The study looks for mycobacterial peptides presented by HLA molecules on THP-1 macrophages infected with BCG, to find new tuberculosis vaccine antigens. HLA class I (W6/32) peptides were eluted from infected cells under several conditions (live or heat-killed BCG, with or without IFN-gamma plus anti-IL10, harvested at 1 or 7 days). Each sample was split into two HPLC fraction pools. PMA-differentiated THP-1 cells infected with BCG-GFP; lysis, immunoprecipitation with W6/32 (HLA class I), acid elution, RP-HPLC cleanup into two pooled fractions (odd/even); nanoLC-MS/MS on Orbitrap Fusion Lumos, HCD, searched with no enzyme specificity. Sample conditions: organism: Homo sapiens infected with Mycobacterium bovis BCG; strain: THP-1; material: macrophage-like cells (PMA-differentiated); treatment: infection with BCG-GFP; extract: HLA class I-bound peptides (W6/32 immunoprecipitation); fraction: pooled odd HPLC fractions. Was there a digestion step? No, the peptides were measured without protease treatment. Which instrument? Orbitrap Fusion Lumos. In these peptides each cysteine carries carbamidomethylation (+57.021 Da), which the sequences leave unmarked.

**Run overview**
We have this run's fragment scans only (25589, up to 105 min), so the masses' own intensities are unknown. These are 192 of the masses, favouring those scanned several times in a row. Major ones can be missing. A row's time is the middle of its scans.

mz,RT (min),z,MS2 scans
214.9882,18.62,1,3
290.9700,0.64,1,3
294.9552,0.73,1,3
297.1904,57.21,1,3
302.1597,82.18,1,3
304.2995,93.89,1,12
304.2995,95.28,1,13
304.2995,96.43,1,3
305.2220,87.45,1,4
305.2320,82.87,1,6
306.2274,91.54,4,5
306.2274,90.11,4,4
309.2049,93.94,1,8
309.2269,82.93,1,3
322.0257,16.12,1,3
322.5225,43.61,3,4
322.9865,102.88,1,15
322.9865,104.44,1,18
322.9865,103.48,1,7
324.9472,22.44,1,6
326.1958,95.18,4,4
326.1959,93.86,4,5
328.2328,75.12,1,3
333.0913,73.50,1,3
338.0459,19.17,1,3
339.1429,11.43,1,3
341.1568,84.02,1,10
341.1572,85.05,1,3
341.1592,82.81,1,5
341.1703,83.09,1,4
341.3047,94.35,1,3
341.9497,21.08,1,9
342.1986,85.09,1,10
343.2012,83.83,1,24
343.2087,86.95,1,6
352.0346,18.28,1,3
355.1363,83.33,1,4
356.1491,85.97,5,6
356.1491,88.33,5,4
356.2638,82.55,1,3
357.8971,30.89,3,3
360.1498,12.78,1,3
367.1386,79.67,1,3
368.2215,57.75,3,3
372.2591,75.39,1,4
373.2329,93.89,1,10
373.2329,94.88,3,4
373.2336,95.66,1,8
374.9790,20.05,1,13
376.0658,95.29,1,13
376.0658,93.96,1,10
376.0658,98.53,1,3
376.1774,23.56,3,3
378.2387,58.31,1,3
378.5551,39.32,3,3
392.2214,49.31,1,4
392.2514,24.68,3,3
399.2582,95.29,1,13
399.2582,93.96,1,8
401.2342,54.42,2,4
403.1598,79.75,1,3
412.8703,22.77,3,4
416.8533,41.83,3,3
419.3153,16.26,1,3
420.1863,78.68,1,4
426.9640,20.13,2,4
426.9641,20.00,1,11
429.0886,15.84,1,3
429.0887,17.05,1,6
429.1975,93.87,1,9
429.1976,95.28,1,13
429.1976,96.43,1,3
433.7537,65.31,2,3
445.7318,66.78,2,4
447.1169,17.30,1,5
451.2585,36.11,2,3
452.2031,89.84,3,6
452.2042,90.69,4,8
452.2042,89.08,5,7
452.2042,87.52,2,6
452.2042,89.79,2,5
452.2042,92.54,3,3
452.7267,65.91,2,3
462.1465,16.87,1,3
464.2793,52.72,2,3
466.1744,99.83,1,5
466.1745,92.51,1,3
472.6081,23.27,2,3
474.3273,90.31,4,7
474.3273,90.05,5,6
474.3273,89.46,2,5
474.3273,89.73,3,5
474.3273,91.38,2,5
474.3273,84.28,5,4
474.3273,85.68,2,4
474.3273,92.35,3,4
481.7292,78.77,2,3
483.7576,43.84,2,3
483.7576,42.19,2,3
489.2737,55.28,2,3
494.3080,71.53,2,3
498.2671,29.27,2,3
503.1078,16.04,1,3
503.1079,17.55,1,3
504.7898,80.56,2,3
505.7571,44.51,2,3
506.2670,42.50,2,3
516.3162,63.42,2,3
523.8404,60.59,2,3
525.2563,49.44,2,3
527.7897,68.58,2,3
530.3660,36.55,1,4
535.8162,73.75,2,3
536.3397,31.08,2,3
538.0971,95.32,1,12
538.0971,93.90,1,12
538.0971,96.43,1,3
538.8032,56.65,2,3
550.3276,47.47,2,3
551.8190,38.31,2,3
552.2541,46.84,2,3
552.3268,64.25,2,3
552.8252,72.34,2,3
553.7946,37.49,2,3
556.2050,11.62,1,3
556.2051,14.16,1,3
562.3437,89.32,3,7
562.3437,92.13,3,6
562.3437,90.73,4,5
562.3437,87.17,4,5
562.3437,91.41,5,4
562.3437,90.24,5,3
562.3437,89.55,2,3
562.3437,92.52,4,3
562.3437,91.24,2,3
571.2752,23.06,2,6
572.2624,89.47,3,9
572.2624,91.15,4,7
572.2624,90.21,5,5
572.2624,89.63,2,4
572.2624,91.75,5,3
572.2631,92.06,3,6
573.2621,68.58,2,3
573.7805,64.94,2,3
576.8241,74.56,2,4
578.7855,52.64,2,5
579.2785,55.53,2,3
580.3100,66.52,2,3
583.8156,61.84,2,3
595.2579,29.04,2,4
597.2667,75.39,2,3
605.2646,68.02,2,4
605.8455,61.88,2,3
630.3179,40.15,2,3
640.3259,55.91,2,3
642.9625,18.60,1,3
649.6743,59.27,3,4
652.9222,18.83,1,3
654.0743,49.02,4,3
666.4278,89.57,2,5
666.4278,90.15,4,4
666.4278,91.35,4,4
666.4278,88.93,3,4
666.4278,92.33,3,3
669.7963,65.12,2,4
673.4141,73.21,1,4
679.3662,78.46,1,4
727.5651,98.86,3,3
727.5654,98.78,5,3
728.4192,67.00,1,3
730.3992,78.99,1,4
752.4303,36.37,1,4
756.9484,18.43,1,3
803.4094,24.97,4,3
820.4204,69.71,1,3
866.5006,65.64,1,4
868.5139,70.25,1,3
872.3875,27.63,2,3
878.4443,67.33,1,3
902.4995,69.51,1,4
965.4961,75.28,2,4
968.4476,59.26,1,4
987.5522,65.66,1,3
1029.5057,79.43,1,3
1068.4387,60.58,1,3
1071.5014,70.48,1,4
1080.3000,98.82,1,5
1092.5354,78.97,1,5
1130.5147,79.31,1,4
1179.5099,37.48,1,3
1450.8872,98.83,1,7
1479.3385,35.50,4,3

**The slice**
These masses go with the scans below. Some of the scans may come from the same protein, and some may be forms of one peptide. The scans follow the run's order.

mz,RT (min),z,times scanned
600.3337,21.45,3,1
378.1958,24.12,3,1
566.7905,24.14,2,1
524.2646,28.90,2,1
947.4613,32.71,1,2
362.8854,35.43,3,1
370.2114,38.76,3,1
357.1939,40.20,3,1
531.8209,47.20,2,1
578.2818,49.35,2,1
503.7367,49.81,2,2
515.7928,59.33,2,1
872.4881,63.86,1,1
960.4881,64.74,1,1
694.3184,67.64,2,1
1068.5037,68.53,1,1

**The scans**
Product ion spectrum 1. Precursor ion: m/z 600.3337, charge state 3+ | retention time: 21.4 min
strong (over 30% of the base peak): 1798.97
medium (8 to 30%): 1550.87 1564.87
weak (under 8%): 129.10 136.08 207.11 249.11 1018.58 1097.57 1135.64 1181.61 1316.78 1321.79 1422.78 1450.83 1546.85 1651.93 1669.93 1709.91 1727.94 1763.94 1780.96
Assignments: 136.08 [immonium Y], 207.11 [a2], 249.11 [y2], 1018.58 [b8], 1321.79 [y10], 1422.78 [b11], 1450.83 [y11], 1546.85 [y12-H2O], 1550.87 [b12], 1564.87 [y12], 1651.93 [b13], 1709.91 [y13-H2O], 1727.94 [y13], 1798.97 [precursor]
Proposed sequence: AYNEKRKKFEKKTE 0.99
Source protein: Methylsterol monooxygenase 1 (MSMO1, Q15800, Homo sapiens)

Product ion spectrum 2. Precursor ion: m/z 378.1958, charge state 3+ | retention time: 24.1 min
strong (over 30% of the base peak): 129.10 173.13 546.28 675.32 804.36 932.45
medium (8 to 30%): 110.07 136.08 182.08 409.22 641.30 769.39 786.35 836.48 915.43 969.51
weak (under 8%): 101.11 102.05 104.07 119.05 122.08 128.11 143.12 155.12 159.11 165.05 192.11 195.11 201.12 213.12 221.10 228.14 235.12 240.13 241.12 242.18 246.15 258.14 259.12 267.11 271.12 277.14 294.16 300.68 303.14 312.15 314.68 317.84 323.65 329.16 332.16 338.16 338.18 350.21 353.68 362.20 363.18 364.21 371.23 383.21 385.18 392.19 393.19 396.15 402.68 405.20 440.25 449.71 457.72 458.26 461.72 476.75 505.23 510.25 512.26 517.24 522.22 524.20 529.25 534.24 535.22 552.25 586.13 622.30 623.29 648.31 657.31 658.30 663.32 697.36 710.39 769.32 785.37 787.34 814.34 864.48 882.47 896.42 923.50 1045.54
Assignments: 101.11 [immonium K], 102.05 [immonium E], 110.07 [immonium H], 136.08 [immonium Y], 173.13 [a2], 182.08 [y1], 201.12 [b2], 228.14 [int. RA], 240.13 [int. KE-H2O], 242.18 [int. LK], 258.14 [int. KE], 267.11 [int. EH], 294.16 [b5^2], 329.16 [y5-H2O^2], 338.16 [y5^2], 371.23 [int. LKE], 392.19 [y3-NH3], 396.15 [int. EEH], 402.68 [y6^2], 409.22 [y3], 440.25 [b4-H2O], 457.72 [y7-H2O^2], 458.26 [b4], 529.25 [y4-NH3], 546.28 [y4], 552.25 [int. EEHR], 657.31 [y5-H2O], 675.32 [y5], 786.35 [y6-H2O], 787.34 [y6-NH3], 804.36 [y6], 915.43 [y7-NH3], 932.45 [y7], 1045.54 [y8]
Proposed sequence: SLKEEHRAY 0.99
Source protein: DNA-binding protein Ikaros (IKZF1, Q13422, Homo sapiens)

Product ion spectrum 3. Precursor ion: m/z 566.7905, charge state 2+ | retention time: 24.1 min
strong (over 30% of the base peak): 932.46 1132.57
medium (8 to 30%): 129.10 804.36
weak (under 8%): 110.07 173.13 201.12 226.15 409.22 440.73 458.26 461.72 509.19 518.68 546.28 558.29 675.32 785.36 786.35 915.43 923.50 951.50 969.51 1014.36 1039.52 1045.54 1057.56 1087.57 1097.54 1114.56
The same neutral mass as scan 2, at another charge and at about the same time. The peaks in common include that scan's b2, b4, y3, y4, y5, y6, y7 and y8.
Assignments: 110.07 [immonium H], 173.13 [a2], 201.12 [b2], 409.22 [y3], 440.73 [b7^2], 458.26 [b4], 546.28 [y4], 675.32 [y5], 786.35 [y6-H2O], 804.36 [y6], 915.43 [y7-NH3], 923.50 [a8], 932.46 [y7], 951.50 [b8], 1045.54 [y8], 1132.57 [precursor]
Proposed sequence: SLKEEHRAY 0.99
Source protein: DNA-binding protein Ikaros (IKZF1, Q13422, Homo sapiens)

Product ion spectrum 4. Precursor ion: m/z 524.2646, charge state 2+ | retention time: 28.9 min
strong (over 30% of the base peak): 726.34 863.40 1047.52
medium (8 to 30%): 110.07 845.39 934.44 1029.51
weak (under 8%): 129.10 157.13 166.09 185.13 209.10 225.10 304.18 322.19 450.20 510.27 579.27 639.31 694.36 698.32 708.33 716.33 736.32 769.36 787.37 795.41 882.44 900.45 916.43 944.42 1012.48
Assignments: 110.07 [immonium H], 157.13 [a2], 166.09 [y1], 185.13 [b2], 209.10 [int. AH], 225.10 [int. HS], 304.18 [b3-H2O], 322.19 [b3], 510.27 [y4], 639.31 [y5], 694.36 [b6], 708.33 [y6-H2O], 726.34 [y6], 795.41 [b7], 845.39 [y7-H2O], 863.40 [y7], 882.44 [b8], 916.43 [y8-H2O], 934.44 [y8], 1047.52 [precursor]
Proposed sequence: LAHSERTSF 0.99
Source protein: NAD(P)H dehydrogenase [quinone] 1 (NQO1, P15559, Homo sapiens)

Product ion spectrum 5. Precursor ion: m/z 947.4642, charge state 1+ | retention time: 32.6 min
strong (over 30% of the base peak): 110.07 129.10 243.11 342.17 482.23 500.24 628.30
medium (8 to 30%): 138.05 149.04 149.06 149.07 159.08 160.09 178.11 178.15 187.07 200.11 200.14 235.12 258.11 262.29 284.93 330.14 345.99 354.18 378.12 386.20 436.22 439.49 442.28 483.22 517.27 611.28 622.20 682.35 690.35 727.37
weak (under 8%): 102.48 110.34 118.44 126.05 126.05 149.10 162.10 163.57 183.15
Assignments: 159.08 [a2], 187.07 [b2], 258.11 [b3], 342.17 [int. NQV], 386.20 [b4], 482.23 [b5-H2O], 483.22 [b5-NH3], 500.24 [b5], 611.28 [b6-NH3], 628.30 [b6], 690.35 [y6], 727.37 [b7]
Proposed sequence: DAAKNQVAM 0.99
Source protein: Heat shock cognate 71 kDa protein (HSPA8, P11142, Homo sapiens) (or a close relative)

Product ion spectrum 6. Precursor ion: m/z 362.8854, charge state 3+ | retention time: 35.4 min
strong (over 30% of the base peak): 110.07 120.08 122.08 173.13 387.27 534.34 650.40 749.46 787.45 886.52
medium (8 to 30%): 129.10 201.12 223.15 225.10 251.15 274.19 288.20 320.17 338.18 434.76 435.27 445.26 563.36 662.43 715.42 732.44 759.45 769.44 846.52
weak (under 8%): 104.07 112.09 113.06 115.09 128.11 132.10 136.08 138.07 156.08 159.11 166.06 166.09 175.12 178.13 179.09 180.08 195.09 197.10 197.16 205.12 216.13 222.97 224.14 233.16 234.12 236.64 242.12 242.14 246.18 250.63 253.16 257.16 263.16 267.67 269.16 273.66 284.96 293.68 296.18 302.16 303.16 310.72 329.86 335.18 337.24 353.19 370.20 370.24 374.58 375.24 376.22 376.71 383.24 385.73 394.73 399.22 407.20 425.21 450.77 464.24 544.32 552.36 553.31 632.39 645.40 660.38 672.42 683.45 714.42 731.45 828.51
Assignments: 110.07 [immonium H], 112.09 [immonium R-NH3], 120.08 [immonium F], 173.13 [a2], 197.10 [int. HS-CO], 201.12 [b2], 216.13 [int. SK], 223.15 [int. LH-CO], 225.10 [int. HS], 251.15 [int. LH], 257.16 [y2-NH3], 267.67 [y4^2], 274.19 [y2], 296.18 [y7^3], 320.17 [b3-H2O], 335.18 [int. HSK-H2O], 338.18 [b3], 353.19 [int. HSK], 370.24 [y3-NH3], 375.24 [y6^2], 387.27 [y3], 407.20 [b4-H2O], 425.21 [b4], 434.76 [y7-H2O^2], 534.34 [y4], 553.31 [b5], 645.40 [y5-NH3], 662.43 [y5], 731.45 [y6-H2O], 732.44 [y6-NH3], 749.46 [y6], 886.52 [y7]
Proposed sequence: SLHSKFIRV 0.99
Source protein: Forkhead box protein O1 (FOXO1, Q12778, Homo sapiens)

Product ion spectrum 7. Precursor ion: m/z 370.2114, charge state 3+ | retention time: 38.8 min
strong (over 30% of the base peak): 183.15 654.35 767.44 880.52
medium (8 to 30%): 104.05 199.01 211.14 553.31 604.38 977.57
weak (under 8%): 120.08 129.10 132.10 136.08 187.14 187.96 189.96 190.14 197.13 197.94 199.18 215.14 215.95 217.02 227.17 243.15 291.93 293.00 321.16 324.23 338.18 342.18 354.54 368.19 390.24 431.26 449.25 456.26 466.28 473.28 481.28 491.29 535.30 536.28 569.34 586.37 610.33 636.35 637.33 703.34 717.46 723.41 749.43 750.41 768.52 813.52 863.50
Assignments: 104.05 [immonium M], 136.08 [immonium Y], 183.15 [int. PI-CO], 187.14 [int. IT-CO], 197.13 [int. IT-H2O], 199.18 [int. II-CO], 211.14 [int. PI], 215.14 [int. IT], 227.17 [int. II], 321.16 [y2-NH3], 324.23 [int. PII], 338.18 [y2], 342.18 [b3], 449.25 [y3-NH3], 466.28 [y3], 473.28 [int. TSKR], 535.30 [y4-H2O], 536.28 [y4-NH3], 553.31 [y4], 636.35 [y5-H2O], 637.33 [y5-NH3], 654.35 [y5], 749.43 [y6-H2O], 750.41 [y6-NH3], 767.44 [y6], 863.50 [y7-NH3], 880.52 [y7], 977.57 [y8]
Proposed sequence: MPIITSKRY 0.99
Source protein: tRNA-splicing endonuclease subunit Sen2 (TSEN2, Q8NCE0, Homo sapiens)

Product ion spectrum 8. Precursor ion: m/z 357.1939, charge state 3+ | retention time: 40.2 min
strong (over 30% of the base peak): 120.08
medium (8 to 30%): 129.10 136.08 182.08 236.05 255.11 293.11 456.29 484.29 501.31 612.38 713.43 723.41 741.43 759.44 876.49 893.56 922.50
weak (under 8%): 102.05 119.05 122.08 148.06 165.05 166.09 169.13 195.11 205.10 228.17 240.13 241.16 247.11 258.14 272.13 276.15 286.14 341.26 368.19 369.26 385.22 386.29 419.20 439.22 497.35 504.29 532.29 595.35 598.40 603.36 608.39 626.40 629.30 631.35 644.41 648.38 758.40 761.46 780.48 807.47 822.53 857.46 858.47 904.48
Assignments: 102.05 [immonium E], 120.08 [immonium F], 136.08 [immonium Y], 182.08 [y1], 293.11 [y2-H2O], 369.26 [int. RLV], 385.22 [int. DRL], 419.20 [b3], 439.22 [y3], 484.29 [int. DRLV], 497.35 [int. RLVK], 504.29 [a4], 532.29 [b4], 603.36 [a5], 631.35 [b5], 807.47 [y6], 904.48 [y7-H2O], 922.50 [y7]
Proposed sequence: FDRLVKEY 0.99
Source protein: HAUS augmin-like complex subunit 4 (HAUS4, Q9H6D7, Homo sapiens)

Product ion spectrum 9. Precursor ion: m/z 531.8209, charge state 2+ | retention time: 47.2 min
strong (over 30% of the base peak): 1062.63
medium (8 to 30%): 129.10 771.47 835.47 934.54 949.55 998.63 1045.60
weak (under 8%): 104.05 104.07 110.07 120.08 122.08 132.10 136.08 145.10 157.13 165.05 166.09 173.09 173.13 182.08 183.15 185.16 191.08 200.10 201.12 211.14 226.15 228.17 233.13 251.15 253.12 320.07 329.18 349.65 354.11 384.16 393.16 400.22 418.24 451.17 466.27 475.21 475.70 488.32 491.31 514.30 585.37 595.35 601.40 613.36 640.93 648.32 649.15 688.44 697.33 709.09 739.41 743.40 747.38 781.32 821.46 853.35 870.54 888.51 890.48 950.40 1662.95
Assignments: 104.05 [immonium M], 132.10 [y1], 211.14 [b2-NH3], 228.17 [b2], 418.24 [y7^2], 466.27 [b8^2], 488.32 [y4], 601.40 [y5], 688.44 [y6], 771.47 [y7-CH4SO], 835.47 [y7], 870.54 [y8-CH4SO], 934.54 [y8], 1062.63 [precursor]
Proposed sequence: KVM[Oxidation]SISIRL 0.90
Source protein: Macrophage colony-stimulating factor 1 receptor (CSF1R, P07333, Homo sapiens)

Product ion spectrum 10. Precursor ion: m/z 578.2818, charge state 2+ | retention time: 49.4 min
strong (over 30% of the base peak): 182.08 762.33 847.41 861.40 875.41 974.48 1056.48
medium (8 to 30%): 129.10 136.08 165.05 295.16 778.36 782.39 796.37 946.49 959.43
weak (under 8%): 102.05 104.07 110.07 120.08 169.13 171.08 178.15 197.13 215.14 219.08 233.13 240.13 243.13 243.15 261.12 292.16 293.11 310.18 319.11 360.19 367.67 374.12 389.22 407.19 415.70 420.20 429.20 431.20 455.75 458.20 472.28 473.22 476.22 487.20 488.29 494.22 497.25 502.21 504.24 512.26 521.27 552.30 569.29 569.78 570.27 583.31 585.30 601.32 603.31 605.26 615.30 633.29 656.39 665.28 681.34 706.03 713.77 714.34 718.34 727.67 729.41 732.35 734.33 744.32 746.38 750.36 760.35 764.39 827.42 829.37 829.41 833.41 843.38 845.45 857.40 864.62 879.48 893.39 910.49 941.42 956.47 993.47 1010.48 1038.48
Assignments: 102.05 [immonium E], 136.08 [immonium Y], 169.13 [a2], 182.08 [y1], 197.13 [b2], 215.14 [int. EL-CO], 233.13 [int. PY-CO], 243.13 [int. EL], 261.12 [int. PY], 292.16 [int. YK], 295.16 [y2], 360.19 [b3], 374.12 [int. DEE], 389.22 [int. PYK], 407.19 [int. YKD], 431.20 [b7^2], 487.20 [int. DEEL], 488.29 [b4], 502.21 [int. KDEE], 504.24 [int. PYKD], 585.30 [b5-H2O], 603.31 [b5], 633.29 [int. PYKDE], 714.34 [b6-H2O], 732.35 [b6], 762.33 [int. PYKDEE], 778.36 [y6-H2O], 796.37 [y6], 833.41 [a7], 843.38 [b7-H2O], 861.40 [b7], 941.42 [y7-H2O], 946.49 [a8], 956.47 [b8-H2O], 959.43 [y7], 974.48 [b8], 1038.48 [y8-H2O], 1056.48 [y8]
Proposed sequence: VPYKDEELY 0.99
Source protein: ORC ubiquitin ligase 1 (OBI1, Q5W0B1, Homo sapiens)

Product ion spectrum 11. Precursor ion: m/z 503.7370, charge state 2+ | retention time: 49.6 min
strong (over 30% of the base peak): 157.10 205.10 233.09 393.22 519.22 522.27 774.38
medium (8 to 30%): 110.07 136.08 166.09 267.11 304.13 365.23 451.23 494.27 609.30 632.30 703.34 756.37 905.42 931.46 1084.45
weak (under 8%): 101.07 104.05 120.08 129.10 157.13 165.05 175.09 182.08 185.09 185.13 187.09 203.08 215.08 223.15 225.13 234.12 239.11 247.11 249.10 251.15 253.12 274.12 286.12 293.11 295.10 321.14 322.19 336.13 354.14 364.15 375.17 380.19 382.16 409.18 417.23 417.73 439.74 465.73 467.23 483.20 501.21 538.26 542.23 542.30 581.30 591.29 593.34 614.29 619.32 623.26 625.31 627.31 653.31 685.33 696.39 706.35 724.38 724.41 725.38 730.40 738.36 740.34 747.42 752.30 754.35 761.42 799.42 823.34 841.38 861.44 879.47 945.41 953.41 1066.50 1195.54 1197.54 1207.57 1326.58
Assignments: 104.05 [immonium M], 110.07 [immonium H], 120.08 [immonium F], 157.13 [int. AI-CO], 166.09 [y1], 175.09 [int. MA-CO], 185.13 [int. AI], 203.08 [int. MA], 205.10 [a2], 215.08 [b2-H2O], 223.15 [int. IH-CO], 233.09 [b2], 239.11 [int. HE-CO], 249.10 [int. HE-H2O], 251.15 [int. IH], 253.12 [y2], 267.11 [int. HE], 274.12 [int. MAA], 286.12 [b3-H2O], 304.13 [b3], 322.19 [int. AIH], 336.13 [int. HES-H2O], 354.14 [int. HES], 364.15 [y3-H2O], 375.17 [b4], 380.19 [int. IHE], 382.16 [y3], 393.22 [int. AAIH], 451.23 [int. AIHE], 467.23 [int. IHES], 501.21 [y4-H2O], 519.22 [y4], 614.29 [y5-H2O], 625.31 [b6], 632.30 [y5], 685.33 [y6-H2O], 703.34 [y6], 754.35 [b7], 756.37 [y7-H2O], 774.38 [y7], 841.38 [b8], 905.42 [y8]
Proposed sequence: TMAAIHESF 0.99
Source protein: Islet cell autoantigen 1 (ICA1, Q05084, Homo sapiens)

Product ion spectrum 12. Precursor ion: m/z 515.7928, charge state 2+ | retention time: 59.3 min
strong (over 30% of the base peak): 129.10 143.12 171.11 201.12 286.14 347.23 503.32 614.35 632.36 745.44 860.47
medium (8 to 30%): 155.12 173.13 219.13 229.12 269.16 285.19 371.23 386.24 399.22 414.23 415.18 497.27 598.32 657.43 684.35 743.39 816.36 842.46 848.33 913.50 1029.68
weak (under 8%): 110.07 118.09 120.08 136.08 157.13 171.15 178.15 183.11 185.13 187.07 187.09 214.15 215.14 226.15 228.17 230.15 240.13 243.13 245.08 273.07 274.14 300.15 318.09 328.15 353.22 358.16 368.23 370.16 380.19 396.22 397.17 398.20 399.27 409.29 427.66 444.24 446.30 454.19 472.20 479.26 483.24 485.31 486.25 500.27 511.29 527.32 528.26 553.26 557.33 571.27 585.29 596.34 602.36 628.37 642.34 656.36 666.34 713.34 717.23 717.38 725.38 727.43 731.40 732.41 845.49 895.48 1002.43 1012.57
Assignments: 118.09 [y1], 143.12 [a2], 171.11 [b2], 187.07 [int. EG], 201.12 [y2-H2O], 215.14 [int. IE-CO], 219.13 [y2], 228.17 [int. VK], 229.12 [int. LD], 230.15 [int. KT], 243.13 [int. IE], 285.19 [int. GVK], 286.14 [b3], 300.15 [int. IEG], 347.23 [y3], 358.16 [int. DIE], 371.23 [a4], 386.24 [int. GVKT], 399.22 [b4], 414.23 [int. EGVK], 415.18 [int. DIEG], 446.30 [y4], 485.31 [y5-H2O], 500.27 [a5], 503.32 [y5], 528.26 [b5], 585.29 [b6], 614.35 [y6-H2O], 632.36 [y6], 656.36 [a7], 666.34 [b7-H2O], 684.35 [b7], 727.43 [y7-H2O], 745.44 [y7], 842.46 [y8-H2O], 860.47 [y8], 895.48 [b9-H2O], 913.50 [b9]
Proposed sequence: GLDIEGVKTV 0.99
Source protein: Probable ATP-dependent RNA helicase DDX27 (DDX27, Q96GQ7, Homo sapiens)

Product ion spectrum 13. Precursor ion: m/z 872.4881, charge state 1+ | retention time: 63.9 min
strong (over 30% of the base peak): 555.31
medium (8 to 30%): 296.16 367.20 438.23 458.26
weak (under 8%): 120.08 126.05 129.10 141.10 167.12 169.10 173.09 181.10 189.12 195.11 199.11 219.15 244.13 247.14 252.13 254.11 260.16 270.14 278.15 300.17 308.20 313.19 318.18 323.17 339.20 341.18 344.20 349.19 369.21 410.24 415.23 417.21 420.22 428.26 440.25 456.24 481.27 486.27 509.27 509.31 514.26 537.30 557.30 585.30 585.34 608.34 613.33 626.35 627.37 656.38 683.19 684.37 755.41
Assignments: 120.08 [immonium F], 141.10 [int. AP-CO], 167.12 [int. PP-CO], 169.10 [int. AP], 173.09 [int. TA], 181.10 [int. PT-H2O], 189.12 [y2], 195.11 [int. PP], 199.11 [int. PT], 219.15 [a2], 244.13 [int. TAA], 247.14 [b2], 252.13 [int. PTA-H2O], 260.16 [y3], 270.14 [int. PTA], 278.15 [int. PPT-H2O], 296.16 [int. PPT], 318.18 [b3], 341.18 [int. PTAA], 367.20 [int. APPT], 415.23 [b4], 438.23 [int. PPTAA], 440.25 [y5-H2O], 458.26 [y5], 537.30 [y6-H2O], 555.31 [y6], 608.34 [y7-H2O], 613.33 [b6], 626.35 [y7], 656.38 [a7], 684.37 [b7], 755.41 [b8]
Proposed sequence: FVAPPTAAV 0.99
Source protein: AP-1 complex subunit beta-1 (AP1B1, Q10567, Homo sapiens)

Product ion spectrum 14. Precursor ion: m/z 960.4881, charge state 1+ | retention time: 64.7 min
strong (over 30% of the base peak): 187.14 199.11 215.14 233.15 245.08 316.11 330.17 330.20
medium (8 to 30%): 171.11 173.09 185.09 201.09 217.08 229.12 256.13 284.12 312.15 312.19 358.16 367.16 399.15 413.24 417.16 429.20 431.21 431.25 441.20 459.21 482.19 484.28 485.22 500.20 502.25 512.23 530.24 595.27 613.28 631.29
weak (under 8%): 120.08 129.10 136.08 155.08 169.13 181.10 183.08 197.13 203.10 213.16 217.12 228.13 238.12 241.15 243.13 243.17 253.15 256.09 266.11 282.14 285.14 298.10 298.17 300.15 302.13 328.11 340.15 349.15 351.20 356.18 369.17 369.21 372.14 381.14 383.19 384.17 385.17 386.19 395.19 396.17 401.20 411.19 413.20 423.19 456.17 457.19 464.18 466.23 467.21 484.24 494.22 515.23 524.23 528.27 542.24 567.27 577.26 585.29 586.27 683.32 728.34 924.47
Assignments: 187.14 [a2], 215.14 [b2], 233.15 [y2], 282.14 [int. TPT-H2O], 284.12 [int. EAT-H2O], 298.10 [int. DEA-H2O], 300.15 [int. TPT], 302.13 [int. EAT], 312.19 [y3-H2O], 316.11 [int. DEA], 330.17 [b3], 330.20 [y3], 340.15 [int. LDE-H2O], 358.16 [int. LDE], 413.24 [y4-H2O], 417.16 [int. DEAT], 429.20 [int. LDEA], 431.21 [a4], 431.25 [y4], 441.20 [b4-H2O], 459.21 [b4], 484.28 [y5-H2O], 502.25 [a5], 512.23 [b5-H2O], 530.24 [b5], 613.28 [b6-H2O], 631.29 [b6], 728.34 [b7]
Proposed sequence: TLDEATPTL 0.99
Source protein: TGF-beta-activated kinase 1 and MAP3K7-binding protein 1 (TAB1, Q15750, Homo sapiens)

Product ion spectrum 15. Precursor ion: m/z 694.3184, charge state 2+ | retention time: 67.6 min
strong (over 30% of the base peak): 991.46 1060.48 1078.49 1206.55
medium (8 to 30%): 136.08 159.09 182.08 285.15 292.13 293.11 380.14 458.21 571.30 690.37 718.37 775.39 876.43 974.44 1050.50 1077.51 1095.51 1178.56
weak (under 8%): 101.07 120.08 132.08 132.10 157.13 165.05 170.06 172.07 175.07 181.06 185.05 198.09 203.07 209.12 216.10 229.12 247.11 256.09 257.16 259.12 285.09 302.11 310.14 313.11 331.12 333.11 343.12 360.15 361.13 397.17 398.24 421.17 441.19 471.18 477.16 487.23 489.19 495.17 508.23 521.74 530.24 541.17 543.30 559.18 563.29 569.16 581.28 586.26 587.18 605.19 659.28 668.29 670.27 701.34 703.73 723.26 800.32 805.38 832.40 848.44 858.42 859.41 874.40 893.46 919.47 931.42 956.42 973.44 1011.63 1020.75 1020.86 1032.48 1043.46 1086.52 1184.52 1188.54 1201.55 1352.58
Assignments: 101.07 [immonium Q], 120.08 [immonium F], 136.08 [immonium Y], 159.09 [immonium W], 175.07 [int. DS-CO], 182.08 [y1], 185.05 [int. DS-H2O], 198.09 [int. SQ-H2O], 203.07 [int. DS], 216.10 [int. SQ], 292.13 [y2-H2O], 293.11 [y2-NH3], 302.11 [b2], 310.14 [y2], 313.11 [int. DSQ-H2O], 331.12 [int. DSQ], 361.13 [int. GTDS], 380.14 [y3-NH3], 397.17 [y3], 421.17 [int. FGTD], 441.19 [b3-NH3], 458.21 [b3], 487.23 [b8-H2O^2], 495.17 [y4-NH3], 543.30 [a4], 571.30 [b4], 670.27 [y6], 690.37 [a5], 701.34 [b5-NH3], 718.37 [b5], 775.39 [b6], 848.44 [a7], 858.42 [b7-H2O], 859.41 [b7-NH3], 876.43 [b7], 973.44 [b8-H2O], 974.44 [b8-NH3], 991.46 [b8], 1050.50 [a9], 1060.48 [b9-H2O], 1078.49 [b9], 1086.52 [y9], 1178.56 [a10], 1184.52 [y10-NH3], 1188.54 [b10-H2O], 1201.55 [y10], 1206.55 [b10]
Proposed sequence: WDRIFGTDSQY 0.99
Source protein: Methylsterol monooxygenase 1 (MSMO1, Q15800, Homo sapiens)

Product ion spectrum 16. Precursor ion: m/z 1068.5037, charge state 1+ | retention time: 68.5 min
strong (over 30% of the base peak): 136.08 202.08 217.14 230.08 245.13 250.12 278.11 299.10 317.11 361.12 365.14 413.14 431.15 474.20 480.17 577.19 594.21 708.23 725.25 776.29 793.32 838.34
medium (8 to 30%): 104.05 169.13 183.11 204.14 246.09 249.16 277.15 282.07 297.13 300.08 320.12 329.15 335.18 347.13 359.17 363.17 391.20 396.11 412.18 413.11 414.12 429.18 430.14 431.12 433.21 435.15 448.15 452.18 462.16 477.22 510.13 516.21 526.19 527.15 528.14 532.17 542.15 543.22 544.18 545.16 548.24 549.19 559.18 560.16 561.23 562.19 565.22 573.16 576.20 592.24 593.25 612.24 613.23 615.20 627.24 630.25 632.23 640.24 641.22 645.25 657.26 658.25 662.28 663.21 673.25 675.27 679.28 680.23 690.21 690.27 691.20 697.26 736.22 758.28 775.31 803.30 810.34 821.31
Assignments: 104.05 [immonium M], 136.08 [immonium Y], 217.14 [a2], 245.13 [b2], 359.17 [b3], 474.20 [b4], 543.22 [b5-H2O], 561.23 [b5], 657.26 [b6-H2O], 658.25 [b6-NH3], 675.27 [b6], 810.34 [a7], 821.31 [b7-NH3], 838.34 [b7]
Proposed sequence: IMNDSNYIV 0.98
Source protein: Macrophage colony-stimulating factor 1 receptor (CSF1R, P07333, Homo sapiens)

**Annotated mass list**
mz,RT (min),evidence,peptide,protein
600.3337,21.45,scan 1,AYNEKRKKFEKKTE,MSMO1
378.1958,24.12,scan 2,SLKEEHRAY,IKZF1
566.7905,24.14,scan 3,SLKEEHRAY,IKZF1
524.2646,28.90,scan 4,LAHSERTSF,NQO1
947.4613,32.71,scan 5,DAAKNQVAM,HSPA8 (or a close relative)
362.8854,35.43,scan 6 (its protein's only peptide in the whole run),SLHSKFIRV,FOXO1 (rests on one peptide)
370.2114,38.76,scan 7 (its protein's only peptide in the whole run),MPIITSKRY,TSEN2 (rests on one peptide)
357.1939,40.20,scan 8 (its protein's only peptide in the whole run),FDRLVKEY,HAUS4 (rests on one peptide)
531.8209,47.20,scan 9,KVM[Oxidation]SISIRL,CSF1R
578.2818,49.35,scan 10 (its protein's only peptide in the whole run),VPYKDEELY,OBI1 (rests on one peptide)
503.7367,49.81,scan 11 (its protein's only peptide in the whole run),TMAAIHESF,ICA1 (rests on one peptide)
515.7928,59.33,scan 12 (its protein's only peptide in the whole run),GLDIEGVKTV,DDX27 (rests on one peptide)
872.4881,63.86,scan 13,FVAPPTAAV,AP1B1
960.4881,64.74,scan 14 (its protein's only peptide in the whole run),TLDEATPTL,TAB1 (rests on one peptide)
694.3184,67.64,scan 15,WDRIFGTDSQY,MSMO1
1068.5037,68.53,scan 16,IMNDSNYIV,CSF1R

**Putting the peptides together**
- Scans 1 and 15: 2 peptides of Methylsterol monooxygenase 1 (MSMO1, Q15800, Homo sapiens). These scans cover residues 268-278 and 280-293 of its 293 residues.
- Scans 9 and 16: 2 peptides of Macrophage colony-stimulating factor 1 receptor (CSF1R, P07333, Homo sapiens). These scans cover residues 185-193 and 803-811 of its 972 residues.